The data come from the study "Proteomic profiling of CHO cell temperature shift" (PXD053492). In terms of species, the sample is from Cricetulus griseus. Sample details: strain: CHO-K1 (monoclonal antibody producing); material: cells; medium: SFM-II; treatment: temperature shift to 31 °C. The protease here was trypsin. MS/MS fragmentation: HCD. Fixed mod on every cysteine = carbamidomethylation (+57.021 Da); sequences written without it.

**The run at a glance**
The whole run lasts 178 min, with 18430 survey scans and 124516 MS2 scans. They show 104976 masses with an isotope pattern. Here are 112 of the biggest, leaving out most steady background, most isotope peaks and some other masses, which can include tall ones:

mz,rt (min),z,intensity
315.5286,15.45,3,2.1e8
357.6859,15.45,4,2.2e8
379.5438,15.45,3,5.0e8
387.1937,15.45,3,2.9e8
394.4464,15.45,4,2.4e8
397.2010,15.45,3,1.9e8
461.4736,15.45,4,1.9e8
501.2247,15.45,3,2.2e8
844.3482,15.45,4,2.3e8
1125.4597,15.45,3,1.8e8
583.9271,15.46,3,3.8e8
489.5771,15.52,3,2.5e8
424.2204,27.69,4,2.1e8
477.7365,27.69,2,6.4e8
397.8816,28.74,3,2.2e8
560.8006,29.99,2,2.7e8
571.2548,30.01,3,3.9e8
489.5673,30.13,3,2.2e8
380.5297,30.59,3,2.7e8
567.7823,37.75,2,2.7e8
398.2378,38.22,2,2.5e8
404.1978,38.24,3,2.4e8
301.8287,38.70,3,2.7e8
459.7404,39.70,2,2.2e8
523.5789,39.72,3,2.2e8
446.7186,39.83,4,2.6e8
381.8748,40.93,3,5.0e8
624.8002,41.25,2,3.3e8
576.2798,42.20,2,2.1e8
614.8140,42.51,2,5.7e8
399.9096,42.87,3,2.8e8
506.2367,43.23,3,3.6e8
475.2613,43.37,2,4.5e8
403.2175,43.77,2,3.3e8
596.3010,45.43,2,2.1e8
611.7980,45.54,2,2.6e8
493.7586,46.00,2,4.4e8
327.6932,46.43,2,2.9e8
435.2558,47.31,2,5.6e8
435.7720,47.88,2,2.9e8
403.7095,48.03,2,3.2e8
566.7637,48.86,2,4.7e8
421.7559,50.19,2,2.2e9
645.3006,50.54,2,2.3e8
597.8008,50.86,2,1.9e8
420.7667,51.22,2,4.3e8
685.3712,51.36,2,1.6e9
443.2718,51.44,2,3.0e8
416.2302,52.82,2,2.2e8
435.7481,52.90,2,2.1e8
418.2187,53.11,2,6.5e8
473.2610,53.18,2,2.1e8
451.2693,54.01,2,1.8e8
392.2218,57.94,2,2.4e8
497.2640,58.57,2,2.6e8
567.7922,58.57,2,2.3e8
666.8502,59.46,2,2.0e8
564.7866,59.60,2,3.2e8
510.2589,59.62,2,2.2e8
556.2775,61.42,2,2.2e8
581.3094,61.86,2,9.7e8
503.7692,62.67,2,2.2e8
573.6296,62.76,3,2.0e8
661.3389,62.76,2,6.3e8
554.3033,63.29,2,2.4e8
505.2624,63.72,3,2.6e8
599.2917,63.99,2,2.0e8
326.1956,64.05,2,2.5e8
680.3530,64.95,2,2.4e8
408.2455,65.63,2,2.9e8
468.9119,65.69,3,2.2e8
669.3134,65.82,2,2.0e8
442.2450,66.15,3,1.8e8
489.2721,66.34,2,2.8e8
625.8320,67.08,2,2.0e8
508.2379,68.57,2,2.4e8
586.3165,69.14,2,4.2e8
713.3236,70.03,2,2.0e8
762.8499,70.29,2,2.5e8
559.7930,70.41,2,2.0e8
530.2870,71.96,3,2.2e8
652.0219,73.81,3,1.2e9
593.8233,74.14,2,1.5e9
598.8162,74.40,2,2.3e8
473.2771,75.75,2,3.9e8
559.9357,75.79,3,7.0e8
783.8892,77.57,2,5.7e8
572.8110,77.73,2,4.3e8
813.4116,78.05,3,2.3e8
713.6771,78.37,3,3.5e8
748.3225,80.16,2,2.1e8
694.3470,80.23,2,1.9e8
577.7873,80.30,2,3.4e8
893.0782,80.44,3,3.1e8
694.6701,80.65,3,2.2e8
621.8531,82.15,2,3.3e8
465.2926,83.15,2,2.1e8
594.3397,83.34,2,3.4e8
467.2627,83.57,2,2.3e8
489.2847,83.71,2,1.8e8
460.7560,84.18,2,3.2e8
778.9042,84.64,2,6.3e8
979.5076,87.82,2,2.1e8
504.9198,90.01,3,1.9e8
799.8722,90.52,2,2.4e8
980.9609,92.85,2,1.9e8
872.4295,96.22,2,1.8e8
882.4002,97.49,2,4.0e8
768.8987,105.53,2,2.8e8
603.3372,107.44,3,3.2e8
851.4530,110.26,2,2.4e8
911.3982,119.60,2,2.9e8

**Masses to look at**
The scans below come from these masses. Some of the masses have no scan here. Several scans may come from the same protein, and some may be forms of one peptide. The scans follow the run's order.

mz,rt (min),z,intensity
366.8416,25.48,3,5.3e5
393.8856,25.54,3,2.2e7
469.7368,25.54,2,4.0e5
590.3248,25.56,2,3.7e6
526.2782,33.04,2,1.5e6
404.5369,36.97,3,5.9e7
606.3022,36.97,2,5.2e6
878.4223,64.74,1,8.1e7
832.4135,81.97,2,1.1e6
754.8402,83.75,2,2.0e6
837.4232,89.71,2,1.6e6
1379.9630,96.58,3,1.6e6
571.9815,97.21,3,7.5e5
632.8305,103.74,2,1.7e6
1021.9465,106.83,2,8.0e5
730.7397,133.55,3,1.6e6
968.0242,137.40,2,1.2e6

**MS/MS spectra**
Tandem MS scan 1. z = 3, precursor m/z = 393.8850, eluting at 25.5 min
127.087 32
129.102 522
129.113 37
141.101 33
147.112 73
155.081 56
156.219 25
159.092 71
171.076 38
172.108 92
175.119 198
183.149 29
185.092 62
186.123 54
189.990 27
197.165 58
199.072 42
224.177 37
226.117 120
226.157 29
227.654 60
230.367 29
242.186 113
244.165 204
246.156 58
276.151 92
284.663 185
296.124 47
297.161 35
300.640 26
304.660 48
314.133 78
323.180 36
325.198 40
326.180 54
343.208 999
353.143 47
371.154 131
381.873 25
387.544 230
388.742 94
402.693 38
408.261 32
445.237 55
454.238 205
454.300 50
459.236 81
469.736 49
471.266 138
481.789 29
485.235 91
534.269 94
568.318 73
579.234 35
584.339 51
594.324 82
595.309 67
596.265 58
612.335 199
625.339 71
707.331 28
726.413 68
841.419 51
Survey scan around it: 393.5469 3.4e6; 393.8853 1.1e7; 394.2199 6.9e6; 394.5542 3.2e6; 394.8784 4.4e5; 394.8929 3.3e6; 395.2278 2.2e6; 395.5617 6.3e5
Putative peptide: KLPSEGPQPAR - very high, 99%
Fragment matches: int. GP-CO at 127.087, R immonium at 129.113, int. GP at 155.081, y(3)^2 at 172.108, y(1) at 175.119, int. PS at 185.092, b(2)-H2O at 224.177, int. PQ at 226.117, b(2) at 242.186, y(2) at 246.156, y(5)-NH3^2 at 276.151, y(5)^2 at 284.663, int. PSE-H2O at 296.124, y(6)-NH3^2 at 304.660, int. PSE at 314.133, y(3)-H2O at 325.198, y(3)-NH3 at 326.180, y(3) at 343.208, int. PSEG at 371.154, b(4)-H2O at 408.261, y(4)-NH3 at 454.238, b(9)-NH3^2 at 459.236, y(9)^2 at 469.736, y(4) at 471.266, y(5) at 568.318, a(6) at 584.339, b(6)-H2O at 594.324, b(6)-NH3 at 595.309, int. PSEGPQ at 596.265, b(6) at 612.335, y(6) at 625.339, y(8) at 841.419

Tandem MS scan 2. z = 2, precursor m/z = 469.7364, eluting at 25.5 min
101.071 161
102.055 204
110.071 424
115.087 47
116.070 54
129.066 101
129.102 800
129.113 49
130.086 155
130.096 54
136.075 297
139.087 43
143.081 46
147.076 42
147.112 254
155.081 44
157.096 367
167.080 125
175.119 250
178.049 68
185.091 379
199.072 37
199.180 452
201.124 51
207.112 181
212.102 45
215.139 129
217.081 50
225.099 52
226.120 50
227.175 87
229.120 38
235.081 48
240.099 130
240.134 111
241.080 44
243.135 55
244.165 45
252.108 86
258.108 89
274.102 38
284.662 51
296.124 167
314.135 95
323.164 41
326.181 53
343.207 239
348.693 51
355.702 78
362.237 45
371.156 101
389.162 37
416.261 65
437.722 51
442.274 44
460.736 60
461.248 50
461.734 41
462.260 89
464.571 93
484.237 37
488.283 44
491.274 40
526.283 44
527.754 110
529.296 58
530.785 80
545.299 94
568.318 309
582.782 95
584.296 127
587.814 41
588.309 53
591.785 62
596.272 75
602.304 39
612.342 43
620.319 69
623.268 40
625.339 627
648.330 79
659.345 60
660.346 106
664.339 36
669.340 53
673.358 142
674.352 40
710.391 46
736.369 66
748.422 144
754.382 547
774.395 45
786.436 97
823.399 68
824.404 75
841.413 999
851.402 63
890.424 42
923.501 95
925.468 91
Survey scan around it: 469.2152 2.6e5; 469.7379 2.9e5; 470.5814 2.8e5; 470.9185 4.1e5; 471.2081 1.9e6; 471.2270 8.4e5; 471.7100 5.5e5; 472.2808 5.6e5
Compared with scan 1, this peptide measures about 241.17 Da lighter. The two peak together, so the shorter may have broken off the longer in the ion source. Shared peaks include scan 1's y(1), y(3), y(5), y(5)^2, y(6) and y(8). Moved by the same mass: scan 1's b(6) to 371.156 (b(4) here).
Putative peptide: PSEGPQPAR - very high, 99%
Fragment matches: Q immonium at 101.071, E immonium at 102.055, R immonium at 129.113, a(2) at 157.096, b(2)-H2O at 167.080, y(1) at 175.119, b(2) at 185.091, int. SEG at 274.102, y(5)^2 at 284.662, b(3)-H2O at 296.124, b(3) at 314.135, y(3)-NH3 at 326.181, y(3) at 343.207, b(4) at 371.156, prec-H2O^2 at 460.736, y(5) at 568.318, y(6) at 625.339, y(7)-H2O at 736.369, y(7) at 754.382, y(8)-H2O at 823.399, y(8) at 841.413

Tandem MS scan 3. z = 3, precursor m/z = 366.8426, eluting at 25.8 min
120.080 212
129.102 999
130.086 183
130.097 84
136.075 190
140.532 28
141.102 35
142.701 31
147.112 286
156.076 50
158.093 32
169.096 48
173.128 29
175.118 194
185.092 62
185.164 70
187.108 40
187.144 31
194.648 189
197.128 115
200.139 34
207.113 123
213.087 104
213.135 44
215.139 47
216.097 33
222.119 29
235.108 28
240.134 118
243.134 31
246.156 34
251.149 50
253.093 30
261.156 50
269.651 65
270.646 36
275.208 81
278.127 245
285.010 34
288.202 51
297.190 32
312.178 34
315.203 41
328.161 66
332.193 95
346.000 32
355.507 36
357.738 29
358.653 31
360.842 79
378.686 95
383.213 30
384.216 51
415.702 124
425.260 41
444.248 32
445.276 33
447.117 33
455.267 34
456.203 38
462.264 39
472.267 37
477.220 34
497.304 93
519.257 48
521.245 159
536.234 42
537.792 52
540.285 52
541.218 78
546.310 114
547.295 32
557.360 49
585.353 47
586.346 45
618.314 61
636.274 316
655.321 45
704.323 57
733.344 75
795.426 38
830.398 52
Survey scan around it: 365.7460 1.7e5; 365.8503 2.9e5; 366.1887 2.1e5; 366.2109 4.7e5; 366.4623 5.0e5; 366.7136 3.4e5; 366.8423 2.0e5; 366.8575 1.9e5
Putative peptide: QDVTDDHIR - high, 90%
Fragment matches: y(1)-NH3 at 158.093, y(1) at 175.118, y(3)^2 at 213.135, a(2) at 216.097, y(4)^2 at 270.646, y(2) at 288.202, y(5)^2 at 328.161, prec-H2O^3 at 360.842, y(6)^2 at 378.686, y(3) at 425.260, y(8)-NH3^2 at 477.220, y(4) at 540.285, b(5)-H2O at 541.218, y(5) at 655.321

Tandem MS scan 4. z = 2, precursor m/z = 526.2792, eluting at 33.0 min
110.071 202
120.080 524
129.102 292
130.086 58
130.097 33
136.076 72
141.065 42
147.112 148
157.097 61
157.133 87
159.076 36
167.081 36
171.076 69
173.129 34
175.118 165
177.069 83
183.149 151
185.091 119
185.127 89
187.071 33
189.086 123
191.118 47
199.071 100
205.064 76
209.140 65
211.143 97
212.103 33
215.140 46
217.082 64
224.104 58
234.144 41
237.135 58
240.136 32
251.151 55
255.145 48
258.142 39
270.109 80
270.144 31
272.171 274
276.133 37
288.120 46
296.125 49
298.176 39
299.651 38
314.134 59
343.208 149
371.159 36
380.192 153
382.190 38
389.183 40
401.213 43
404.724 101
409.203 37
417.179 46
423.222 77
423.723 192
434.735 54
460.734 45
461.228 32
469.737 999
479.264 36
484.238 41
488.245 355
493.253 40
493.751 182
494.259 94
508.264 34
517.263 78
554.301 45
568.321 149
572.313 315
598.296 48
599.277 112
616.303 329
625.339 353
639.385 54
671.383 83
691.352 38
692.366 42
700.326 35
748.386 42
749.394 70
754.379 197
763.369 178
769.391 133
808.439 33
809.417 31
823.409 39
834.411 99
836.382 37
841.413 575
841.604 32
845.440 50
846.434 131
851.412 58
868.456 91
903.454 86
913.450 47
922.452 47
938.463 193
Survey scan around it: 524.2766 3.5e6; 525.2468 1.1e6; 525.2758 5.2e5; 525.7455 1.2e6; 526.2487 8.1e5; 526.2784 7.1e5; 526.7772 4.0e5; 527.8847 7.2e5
Relative to scan 2, the neutral mass is about 113.09 Da heavier. Shared peaks include that scan's y(1), y(3), y(5), y(6), y(7) and y(8). Moved by the same mass: scan 2's b(2) to 298.176 (b(3) here), b(4) to 484.238 (b(5) here).
Putative peptide: LPSEGPQPAR - very high, 98%
Fragment matches: y(1) at 175.118, a(2) at 183.149, b(2) at 211.143, int. PSE-H2O at 296.125, b(3) at 298.176, int. PSE at 314.134, y(3) at 343.208, int. GPQP at 380.192, b(4)-H2O at 409.203, y(9)-H2O^2 at 460.734, y(9)-NH3^2 at 461.228, y(9)^2 at 469.737, b(5) at 484.238, y(5) at 568.321, y(6) at 625.339, y(7) at 754.379, y(8)-H2O at 823.409, y(8) at 841.413, y(9) at 938.463

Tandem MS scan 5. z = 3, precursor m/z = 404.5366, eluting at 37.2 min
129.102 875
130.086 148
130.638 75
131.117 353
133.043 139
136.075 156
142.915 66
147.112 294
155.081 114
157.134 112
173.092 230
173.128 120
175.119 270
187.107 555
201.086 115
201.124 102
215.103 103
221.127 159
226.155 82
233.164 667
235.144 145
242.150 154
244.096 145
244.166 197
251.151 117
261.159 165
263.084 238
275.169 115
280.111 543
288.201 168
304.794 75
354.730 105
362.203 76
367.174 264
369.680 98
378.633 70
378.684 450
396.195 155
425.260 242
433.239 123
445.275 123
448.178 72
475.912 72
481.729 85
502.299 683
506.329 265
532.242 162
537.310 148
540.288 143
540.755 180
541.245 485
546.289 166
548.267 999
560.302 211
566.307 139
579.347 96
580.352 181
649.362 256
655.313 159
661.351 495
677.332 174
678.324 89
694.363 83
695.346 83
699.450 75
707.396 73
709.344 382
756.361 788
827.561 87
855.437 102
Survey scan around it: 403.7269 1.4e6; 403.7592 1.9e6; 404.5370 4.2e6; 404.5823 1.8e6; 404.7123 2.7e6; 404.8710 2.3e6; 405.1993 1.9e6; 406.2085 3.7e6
Relative to scan 3, the neutral mass is about 113.08 Da heavier. The peaks in common include scan 3's y(1), y(2), y(3), y(4), y(5) and y(6)^2.
Putative peptide: LQDVTDDHIR - very high, 99%
Fragment matches: y(1) at 175.119, b(2) at 242.150, y(2) at 288.201, y(6)-H2O^2 at 369.680, y(6)^2 at 378.684, y(3) at 425.260, y(4) at 540.288, y(9)-H2O^2 at 540.755, y(9)-NH3^2 at 541.245, y(5) at 655.313, y(6) at 756.361, y(7) at 855.437

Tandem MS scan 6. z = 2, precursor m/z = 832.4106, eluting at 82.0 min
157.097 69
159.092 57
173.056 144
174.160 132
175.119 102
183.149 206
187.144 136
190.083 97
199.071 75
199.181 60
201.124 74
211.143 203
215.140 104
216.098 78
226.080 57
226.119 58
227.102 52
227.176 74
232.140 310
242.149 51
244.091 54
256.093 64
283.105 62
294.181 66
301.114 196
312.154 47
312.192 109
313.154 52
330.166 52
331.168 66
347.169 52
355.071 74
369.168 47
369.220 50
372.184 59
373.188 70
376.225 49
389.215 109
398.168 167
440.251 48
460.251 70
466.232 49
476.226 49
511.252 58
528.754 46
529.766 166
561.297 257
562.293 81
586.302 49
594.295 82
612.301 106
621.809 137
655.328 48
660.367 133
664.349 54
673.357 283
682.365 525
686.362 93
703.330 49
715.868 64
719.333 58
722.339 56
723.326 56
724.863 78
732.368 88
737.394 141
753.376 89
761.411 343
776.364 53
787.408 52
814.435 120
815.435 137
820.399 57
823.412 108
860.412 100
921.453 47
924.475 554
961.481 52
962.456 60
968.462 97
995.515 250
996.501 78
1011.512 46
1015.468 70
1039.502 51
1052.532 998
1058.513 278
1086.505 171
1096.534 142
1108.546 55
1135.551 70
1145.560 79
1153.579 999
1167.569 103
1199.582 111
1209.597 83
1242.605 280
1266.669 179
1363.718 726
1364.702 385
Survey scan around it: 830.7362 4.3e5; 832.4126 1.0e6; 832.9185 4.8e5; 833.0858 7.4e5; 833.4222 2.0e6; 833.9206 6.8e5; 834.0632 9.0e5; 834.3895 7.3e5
Putative peptide: GDQPLTGAYTVTLDGR - very high, 99%
Fragment matches: b(2) at 173.056, y(1) at 175.119, int. PL-CO at 183.149, int. LT-CO at 187.144, int. TV at 201.124, int. PL at 211.143, int. LT at 215.140, int. DQ-CO at 216.098, int. QP at 226.119, y(2) at 232.140, int. DQ at 244.091, b(3)-H2O at 283.105, int. PLT-H2O at 294.181, b(3) at 301.114, int. TLD-H2O at 312.154, int. PLT at 312.192, int. TLD at 330.166, y(3) at 347.169, b(4) at 398.168, int. QPLT at 440.251, y(4) at 460.251, b(5) at 511.252, y(5) at 561.297, b(6)-H2O at 594.295, b(6) at 612.301, y(6) at 660.367, y(13)-H2O^2 at 673.357, y(13)^2 at 682.365, b(8)-H2O at 722.339, b(8)-NH3 at 723.326, y(14)-H2O^2 at 737.394, y(7) at 761.411, prec-H2O^2 at 823.412, y(8) at 924.475, y(9) at 995.515, y(10) at 1052.532, b(11)-NH3 at 1086.505, y(11) at 1153.579, y(12) at 1266.669, y(13) at 1363.718

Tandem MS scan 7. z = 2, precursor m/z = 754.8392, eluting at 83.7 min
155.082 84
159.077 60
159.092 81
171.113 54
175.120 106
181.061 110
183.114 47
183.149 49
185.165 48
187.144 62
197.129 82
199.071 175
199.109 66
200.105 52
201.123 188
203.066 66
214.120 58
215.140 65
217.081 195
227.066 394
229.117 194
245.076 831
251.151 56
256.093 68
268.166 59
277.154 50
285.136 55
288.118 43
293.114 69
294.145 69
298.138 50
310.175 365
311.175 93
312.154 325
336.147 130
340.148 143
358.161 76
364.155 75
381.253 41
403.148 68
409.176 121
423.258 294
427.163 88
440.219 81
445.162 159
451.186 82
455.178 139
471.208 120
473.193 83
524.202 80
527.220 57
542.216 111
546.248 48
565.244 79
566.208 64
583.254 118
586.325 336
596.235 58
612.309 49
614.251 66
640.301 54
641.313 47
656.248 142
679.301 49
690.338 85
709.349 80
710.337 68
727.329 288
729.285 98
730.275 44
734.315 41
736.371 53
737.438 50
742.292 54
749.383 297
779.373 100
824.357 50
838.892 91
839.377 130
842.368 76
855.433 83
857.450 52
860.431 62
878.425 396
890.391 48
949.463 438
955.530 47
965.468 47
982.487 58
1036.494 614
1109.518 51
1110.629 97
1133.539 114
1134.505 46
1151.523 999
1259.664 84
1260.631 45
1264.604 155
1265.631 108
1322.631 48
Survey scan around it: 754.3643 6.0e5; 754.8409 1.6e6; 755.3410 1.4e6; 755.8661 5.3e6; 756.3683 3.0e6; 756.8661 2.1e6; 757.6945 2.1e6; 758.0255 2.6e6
Putative peptide: EDIDSAEYYLYK - very high, 99%
Fragment matches: int. SA at 159.077, int. DI-CO at 201.123, int. DS at 203.066, a(2) at 217.081, b(2)-H2O at 227.066, int. DI at 229.117, b(2) at 245.076, int. YL at 277.154, int. SAE at 288.118, int. EY at 293.114, y(2) at 310.175, b(3)-H2O at 340.148, b(3) at 358.161, int. DSAE at 403.148, y(3) at 423.258, int. YYL at 440.219, b(4)-H2O at 455.178, b(4) at 473.193, y(4) at 586.325, b(7)-H2O at 742.292, y(5) at 749.383, y(6) at 878.425, y(7) at 949.463, y(8) at 1036.494, y(9)-NH3 at 1134.505, y(9) at 1151.523, y(10) at 1264.604

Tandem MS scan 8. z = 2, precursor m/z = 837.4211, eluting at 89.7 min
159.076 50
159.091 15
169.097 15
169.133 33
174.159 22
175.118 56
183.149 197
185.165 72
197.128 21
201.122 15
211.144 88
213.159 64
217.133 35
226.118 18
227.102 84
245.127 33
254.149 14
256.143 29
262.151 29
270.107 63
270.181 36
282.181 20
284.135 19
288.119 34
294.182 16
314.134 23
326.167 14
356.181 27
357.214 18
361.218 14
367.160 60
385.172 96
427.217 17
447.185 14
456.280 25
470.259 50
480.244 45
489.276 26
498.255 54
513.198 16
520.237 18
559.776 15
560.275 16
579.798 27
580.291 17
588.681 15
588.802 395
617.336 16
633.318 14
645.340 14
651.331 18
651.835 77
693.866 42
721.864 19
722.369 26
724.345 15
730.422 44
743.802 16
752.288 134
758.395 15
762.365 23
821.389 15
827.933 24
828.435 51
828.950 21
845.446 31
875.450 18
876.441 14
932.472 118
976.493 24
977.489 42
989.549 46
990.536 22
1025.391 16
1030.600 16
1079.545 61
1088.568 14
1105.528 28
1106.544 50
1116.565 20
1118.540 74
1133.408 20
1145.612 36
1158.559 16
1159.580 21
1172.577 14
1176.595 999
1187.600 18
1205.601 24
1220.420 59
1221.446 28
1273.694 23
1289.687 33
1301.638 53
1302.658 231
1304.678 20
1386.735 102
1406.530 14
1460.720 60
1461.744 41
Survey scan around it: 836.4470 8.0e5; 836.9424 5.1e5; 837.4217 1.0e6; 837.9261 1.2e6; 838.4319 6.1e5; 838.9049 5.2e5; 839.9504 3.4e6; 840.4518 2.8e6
Putative peptide: ASEPIPFSDLQQVSR - very high, 99%
Fragment matches: b(2) at 159.076, y(1) at 175.118, int. PI-CO at 183.149, int. PI at 211.144, int. EP at 227.102, y(2)-NH3 at 245.127, y(2) at 262.151, b(3)-H2O at 270.107, b(3) at 288.119, int. SEP at 314.134, y(3) at 361.218, b(4)-H2O at 367.160, b(4) at 385.172, int. SEPI at 427.217, int. PFSD at 447.185, a(5) at 470.259, b(5)-H2O at 480.244, y(4) at 489.276, b(5) at 498.255, y(10)-H2O^2 at 579.798, y(10)-NH3^2 at 580.291, y(10)^2 at 588.802, y(5) at 617.336, y(11)^2 at 645.340, y(12)^2 at 693.866, y(6) at 730.422, y(13)^2 at 758.395, y(7) at 845.446, y(8) at 932.472, y(9) at 1079.545, y(10)-NH3 at 1159.580, y(10) at 1176.595, y(11) at 1289.687, y(12) at 1386.735

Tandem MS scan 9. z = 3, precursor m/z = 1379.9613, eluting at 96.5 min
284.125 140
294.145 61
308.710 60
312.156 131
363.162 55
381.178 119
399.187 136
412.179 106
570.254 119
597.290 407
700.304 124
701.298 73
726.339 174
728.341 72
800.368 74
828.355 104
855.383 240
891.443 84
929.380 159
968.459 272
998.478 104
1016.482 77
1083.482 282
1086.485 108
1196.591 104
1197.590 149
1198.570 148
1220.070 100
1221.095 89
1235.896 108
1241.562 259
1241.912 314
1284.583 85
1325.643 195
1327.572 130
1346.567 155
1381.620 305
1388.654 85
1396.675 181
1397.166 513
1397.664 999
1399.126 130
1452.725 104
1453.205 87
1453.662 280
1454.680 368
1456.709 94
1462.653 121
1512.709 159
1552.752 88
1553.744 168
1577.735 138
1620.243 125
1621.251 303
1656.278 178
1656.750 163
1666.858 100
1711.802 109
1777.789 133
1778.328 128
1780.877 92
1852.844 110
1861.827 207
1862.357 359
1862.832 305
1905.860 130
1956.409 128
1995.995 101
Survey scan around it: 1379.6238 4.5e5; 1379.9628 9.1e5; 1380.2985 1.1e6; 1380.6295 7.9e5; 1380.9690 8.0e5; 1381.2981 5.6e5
Putative peptide: EVTSPADQASETEPQEGEGSLGSAN[Deamidated]LVEQLDIEEPEHSK - moderate, 65%; alternatively EVTSPADQASETEPQEGEGSLGSANLVEQ[Deamidated]LDIEEPEHSK - very low, 20%
The peaks do not settle the modification site.
Fragment matches for the leading candidate: int. PAD at 284.125, b(3)-H2O at 312.156, b(4)-H2O at 399.187, int. PADQ at 412.179, int. PADQAS at 570.254, y(5) at 597.290, b(7) at 700.304, y(6) at 726.339, y(7) at 855.383, y(8) at 968.459, y(18)^2 at 998.478, y(9) at 1083.482, y(10) at 1196.591, y(10) 13C at 1197.590, y(23)^2 at 1220.070, y(24)^2 at 1284.583, b(13)-H2O at 1327.572, y(26)-NH3^2 at 1388.654, y(26)^2 at 1397.166, y(26)^2 13C at 1397.664, y(12) at 1453.662, y(13) at 1552.752, y(30)^2 at 1620.243, y(15) at 1780.877, y(35)-NH3^2 at 1852.844

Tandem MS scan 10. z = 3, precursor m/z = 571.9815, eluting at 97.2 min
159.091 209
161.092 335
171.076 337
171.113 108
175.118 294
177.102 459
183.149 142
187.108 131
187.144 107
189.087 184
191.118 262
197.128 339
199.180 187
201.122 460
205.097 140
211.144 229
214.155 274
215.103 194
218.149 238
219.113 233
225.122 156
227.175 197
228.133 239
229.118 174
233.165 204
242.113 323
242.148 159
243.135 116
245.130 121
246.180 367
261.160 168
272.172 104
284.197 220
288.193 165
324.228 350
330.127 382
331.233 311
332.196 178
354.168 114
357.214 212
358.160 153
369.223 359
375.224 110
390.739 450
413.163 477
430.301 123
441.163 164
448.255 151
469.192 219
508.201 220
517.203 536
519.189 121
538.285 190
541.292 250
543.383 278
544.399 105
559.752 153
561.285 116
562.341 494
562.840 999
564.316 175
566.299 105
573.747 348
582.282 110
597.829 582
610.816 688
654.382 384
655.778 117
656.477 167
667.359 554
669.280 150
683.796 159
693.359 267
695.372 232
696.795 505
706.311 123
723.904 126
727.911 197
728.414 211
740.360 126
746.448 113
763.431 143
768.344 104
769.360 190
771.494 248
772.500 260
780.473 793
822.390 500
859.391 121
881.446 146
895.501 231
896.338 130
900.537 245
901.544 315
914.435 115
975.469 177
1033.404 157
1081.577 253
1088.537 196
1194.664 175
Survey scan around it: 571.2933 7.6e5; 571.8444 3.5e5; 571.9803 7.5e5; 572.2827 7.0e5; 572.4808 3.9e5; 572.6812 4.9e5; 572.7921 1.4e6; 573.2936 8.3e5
Putative peptide: TSAFLLWDPSKVPPR - very high, 99%
Fragment matches: W immonium at 159.091, a(2) at 161.092, b(2)-H2O at 171.076, y(1) at 175.118, b(2) at 189.087, b(3)-H2O at 242.113, y(2) at 272.172, int. AFL at 332.196, y(3) at 369.223, y(7)^2 at 390.739, y(8)^2 at 448.255, y(9)^2 at 541.292, prec-NH3^3 at 566.299, y(10)^2 at 597.829, y(11)^2 at 654.382, y(12)^2 at 727.911, y(12)^2 13C at 728.414, y(13)^2 at 763.431, y(7) at 780.473, y(8) at 895.501, y(9) at 1081.577, y(10) at 1194.664

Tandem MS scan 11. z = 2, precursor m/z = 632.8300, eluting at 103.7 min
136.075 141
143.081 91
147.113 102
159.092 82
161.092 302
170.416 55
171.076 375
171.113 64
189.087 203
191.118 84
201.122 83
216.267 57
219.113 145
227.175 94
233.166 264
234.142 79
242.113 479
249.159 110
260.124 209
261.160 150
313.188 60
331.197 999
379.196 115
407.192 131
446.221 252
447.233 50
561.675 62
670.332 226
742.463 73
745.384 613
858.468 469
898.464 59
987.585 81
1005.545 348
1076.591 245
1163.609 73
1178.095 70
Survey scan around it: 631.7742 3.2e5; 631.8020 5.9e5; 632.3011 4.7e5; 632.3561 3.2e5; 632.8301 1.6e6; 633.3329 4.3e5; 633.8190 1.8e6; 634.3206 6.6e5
Compared with scan 10, the neutral mass is about 449.28 Da lighter. Shared peaks include scan 10's b(2). Shifted by that mass: scan 10's y(7) to 331.197 (y(3) here), y(8) to 446.221 (y(4) here), y(10) to 745.384 (y(6) here).
Putative peptide: TSAFLLWDPSK - very high, 99%
Fragment matches: y(1) at 147.113, W immonium at 159.092, a(2) at 161.092, b(2)-H2O at 171.076, b(2) at 189.087, int. AF-CO at 191.118, int. AF at 219.113, int. LL at 227.175, int. FL-CO at 233.166, y(2) at 234.142, b(3)-H2O at 242.113, b(3) at 260.124, int. FL at 261.160, y(3)-H2O at 313.188, y(3) at 331.197, a(4) at 379.196, b(4) at 407.192, y(4) at 446.221, y(6) at 745.384, y(7) at 858.468, y(8) at 1005.545, y(9) at 1076.591, y(10) at 1163.609

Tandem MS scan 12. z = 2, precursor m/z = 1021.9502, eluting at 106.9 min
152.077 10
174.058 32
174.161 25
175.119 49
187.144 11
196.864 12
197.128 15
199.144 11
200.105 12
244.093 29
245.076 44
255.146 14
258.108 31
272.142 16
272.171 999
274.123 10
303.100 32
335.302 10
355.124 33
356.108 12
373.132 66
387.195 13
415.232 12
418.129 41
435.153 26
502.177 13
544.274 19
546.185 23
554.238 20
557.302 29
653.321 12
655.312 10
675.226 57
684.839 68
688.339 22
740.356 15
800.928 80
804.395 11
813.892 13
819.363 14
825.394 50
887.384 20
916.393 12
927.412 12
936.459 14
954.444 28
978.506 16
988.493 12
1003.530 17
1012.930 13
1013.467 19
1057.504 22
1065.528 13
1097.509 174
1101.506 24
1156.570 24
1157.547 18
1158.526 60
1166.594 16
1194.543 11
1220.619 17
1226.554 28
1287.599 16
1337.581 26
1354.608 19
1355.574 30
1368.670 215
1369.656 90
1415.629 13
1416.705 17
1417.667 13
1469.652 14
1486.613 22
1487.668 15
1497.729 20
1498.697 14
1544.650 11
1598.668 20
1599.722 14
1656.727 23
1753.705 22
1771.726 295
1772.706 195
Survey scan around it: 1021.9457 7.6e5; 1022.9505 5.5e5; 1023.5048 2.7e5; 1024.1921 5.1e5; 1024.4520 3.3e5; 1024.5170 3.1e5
Putative peptide: [Acetyl]-MEDQEPLGFEHMGLDPR - very high, 99%
Fragment matches: b(1) at 174.058, y(1) at 175.119, int. DQ at 244.093, int. ED at 245.076, y(2)-NH3 at 255.146, int. QE at 258.108, y(2) at 272.171, b(2) at 303.100, int. EDQ-H2O at 355.124, int. EDQ at 373.132, y(3) at 387.195, int. PLGF at 415.232, b(3) at 418.129, int. EDQE at 502.177, int. PLGFE at 544.274, b(4) at 546.185, y(5) at 557.302, b(5) at 675.226, y(12)^2 at 684.839, y(6) at 688.339, y(13)-H2O^2 at 740.356, y(14)-H2O^2 at 804.395, y(7) at 825.394, y(8) at 954.444, prec-H2O^2 at 1012.930, y(9) at 1101.506, y(10) at 1158.526, y(12) at 1368.670, b(12) at 1486.613, y(13) at 1497.729, b(15)-H2O at 1753.705, b(15) at 1771.726

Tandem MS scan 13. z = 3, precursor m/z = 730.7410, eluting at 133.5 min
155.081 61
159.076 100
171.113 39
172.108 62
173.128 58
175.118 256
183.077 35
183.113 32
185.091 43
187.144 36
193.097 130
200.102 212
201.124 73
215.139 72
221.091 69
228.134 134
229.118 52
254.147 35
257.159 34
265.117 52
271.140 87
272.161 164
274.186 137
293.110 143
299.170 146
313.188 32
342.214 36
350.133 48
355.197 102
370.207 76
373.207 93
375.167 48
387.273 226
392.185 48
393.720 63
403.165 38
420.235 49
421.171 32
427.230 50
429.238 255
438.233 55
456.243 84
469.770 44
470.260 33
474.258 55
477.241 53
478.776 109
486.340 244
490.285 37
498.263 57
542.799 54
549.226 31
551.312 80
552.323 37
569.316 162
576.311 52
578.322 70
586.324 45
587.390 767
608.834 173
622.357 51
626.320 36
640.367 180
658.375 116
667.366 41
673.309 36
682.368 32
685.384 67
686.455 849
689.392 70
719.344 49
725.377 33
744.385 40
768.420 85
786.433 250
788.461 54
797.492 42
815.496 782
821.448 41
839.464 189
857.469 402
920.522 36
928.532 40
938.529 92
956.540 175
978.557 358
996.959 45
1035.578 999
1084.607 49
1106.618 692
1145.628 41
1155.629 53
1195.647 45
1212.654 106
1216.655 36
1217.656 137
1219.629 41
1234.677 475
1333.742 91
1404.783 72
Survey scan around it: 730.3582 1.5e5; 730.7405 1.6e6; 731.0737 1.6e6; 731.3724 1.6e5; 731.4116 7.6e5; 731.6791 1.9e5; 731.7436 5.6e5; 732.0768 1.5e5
Putative peptide: TGLTTLAQAVQAGYEVTVLVR - very high, 99%
Fragment matches: b(2) at 159.076, int. GL at 171.113, int. AQ-CO at 172.108, int. VT-CO at 173.128, y(1) at 175.118, int. VT-H2O at 183.113, int. LT-CO at 187.144, int. GY-CO at 193.097, int. AQ at 200.102, int. VT at 201.124, int. LT at 215.139, int. GY at 221.091, int. VQ at 228.134, int. EV at 229.118, b(3)-H2O at 254.147, y(2)-NH3 at 257.159, int. YE-CO at 265.117, int. AQA at 271.140, b(3) at 272.161, y(2) at 274.186, int. YE at 293.110, int. QAV at 299.170, int. LAQ at 313.188, int. GYE at 350.133, b(4)-H2O at 355.197, int. AQAV at 370.207, b(4) at 373.207, y(3) at 387.273, int. AGYE at 421.171, int. QAVQ at 427.230, b(5)-H2O at 456.243, b(5) at 474.258, y(4) at 486.340, y(5) at 587.390, y(11)-H2O^2 at 608.834, b(7)-H2O at 640.367, b(7) at 658.375, y(6) at 686.455, b(8)-H2O at 768.420, b(8) at 786.433, y(7)-H2O at 797.492, y(7) at 815.496, b(9)-H2O at 839.464, b(9) at 857.469, b(10)-H2O at 938.529, b(10) at 956.540, y(8) at 978.557, y(9) at 1035.578, b(11) at 1084.607, y(10) at 1106.618, b(12) at 1155.629, b(13) at 1212.654, y(11)-H2O at 1216.655, y(11)-NH3 at 1217.656, y(11) at 1234.677, y(12) at 1333.742, y(13) at 1404.783

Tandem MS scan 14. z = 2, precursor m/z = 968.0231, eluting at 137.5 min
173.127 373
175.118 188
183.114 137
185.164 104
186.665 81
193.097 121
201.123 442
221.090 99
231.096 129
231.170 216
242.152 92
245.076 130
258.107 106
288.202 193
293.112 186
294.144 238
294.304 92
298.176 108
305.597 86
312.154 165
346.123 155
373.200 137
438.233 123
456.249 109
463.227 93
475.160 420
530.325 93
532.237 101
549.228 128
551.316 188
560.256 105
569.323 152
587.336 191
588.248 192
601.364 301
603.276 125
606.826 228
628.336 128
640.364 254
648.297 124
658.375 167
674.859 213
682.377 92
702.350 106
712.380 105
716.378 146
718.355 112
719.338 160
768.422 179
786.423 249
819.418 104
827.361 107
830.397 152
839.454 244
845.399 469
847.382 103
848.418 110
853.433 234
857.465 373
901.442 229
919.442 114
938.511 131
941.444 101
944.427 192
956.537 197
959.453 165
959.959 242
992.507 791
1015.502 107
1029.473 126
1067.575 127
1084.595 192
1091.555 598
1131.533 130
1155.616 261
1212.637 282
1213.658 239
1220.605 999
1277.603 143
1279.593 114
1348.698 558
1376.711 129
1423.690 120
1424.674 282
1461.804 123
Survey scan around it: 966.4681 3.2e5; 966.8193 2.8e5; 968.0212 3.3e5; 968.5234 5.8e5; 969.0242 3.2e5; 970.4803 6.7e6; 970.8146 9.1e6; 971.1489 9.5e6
Relative to scan 13, the neutral mass is about 255.17 Da lighter. Recurring here: that scan's b(4), b(7), b(8), b(9), b(10), b(11), b(12) and b(13). Moved by the same mass: scan 13's y(4) to 231.170 (y(2) here).
Putative peptide: TGLTTLAQAVQAGYEVTVL - very high, 99%
Fragment matches: y(2) at 231.170, b(4) at 373.200, b(5)-H2O at 456.249, b(6)-H2O at 569.323, b(6) at 587.336, b(7)-H2O at 640.364, b(7) at 658.375, b(8)-H2O at 768.422, b(8) at 786.423, b(9)-H2O at 839.454, b(9) at 857.465, b(10)-H2O at 938.511, b(10) at 956.537, b(11)-NH3 at 1067.575, b(11) at 1084.595, b(12) at 1155.616, b(13) at 1212.637, y(13) at 1348.698, y(14) at 1461.804

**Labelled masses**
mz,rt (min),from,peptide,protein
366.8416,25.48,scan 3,QDVTDDHIR,Blvrb
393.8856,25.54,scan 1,KLPSEGPQPAR,Blvrb
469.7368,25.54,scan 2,PSEGPQPAR,Blvrb
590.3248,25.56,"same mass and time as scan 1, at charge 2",KLPSEGPQPAR,Blvrb
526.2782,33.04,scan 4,LPSEGPQPAR,Blvrb
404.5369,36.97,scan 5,LQDVTDDHIR,Blvrb
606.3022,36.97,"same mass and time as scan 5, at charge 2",LQDVTDDHIR,Blvrb
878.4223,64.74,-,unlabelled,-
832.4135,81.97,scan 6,GDQPLTGAYTVTLDGR,Blvrb
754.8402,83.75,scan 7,EDIDSAEYYLYK,Mrps27
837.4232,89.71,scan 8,ASEPIPFSDLQQVSR,Ragulator complex protein LAMTOR1 (A0A061IFA5)
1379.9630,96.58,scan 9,EVTSPADQASETEPQEGEGSLGSAN[Deamidated]LVEQLDIEEPEHSK (site uncertain),Mrps27
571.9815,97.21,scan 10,TSAFLLWDPSKVPPR,Blvrb
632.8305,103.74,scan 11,TSAFLLWDPSK,Blvrb
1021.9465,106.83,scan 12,[Acetyl]-MEDQEPLGFEHMGLDPR,Ddx56
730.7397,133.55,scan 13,TGLTTLAQAVQAGYEVTVLVR,Blvrb
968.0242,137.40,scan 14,TGLTTLAQAVQAGYEVTVL,Blvrb

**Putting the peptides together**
- Scans 1, 2, 3, 4, 5, 6, 10, 11, 13 and 14: 10 peptides of Flavin reductase (NADPH) (Blvrb, A0A8C2MZH1). These scans cover residues 15-35, 39-49, 110-134 and 155-170 of its 206 residues.
- Scans 7 and 9: 2 peptides of Small ribosomal subunit protein mS27 (Mrps27, G3HIT8). These scans cover residues 83-94 and 289-327 of its 415 residues.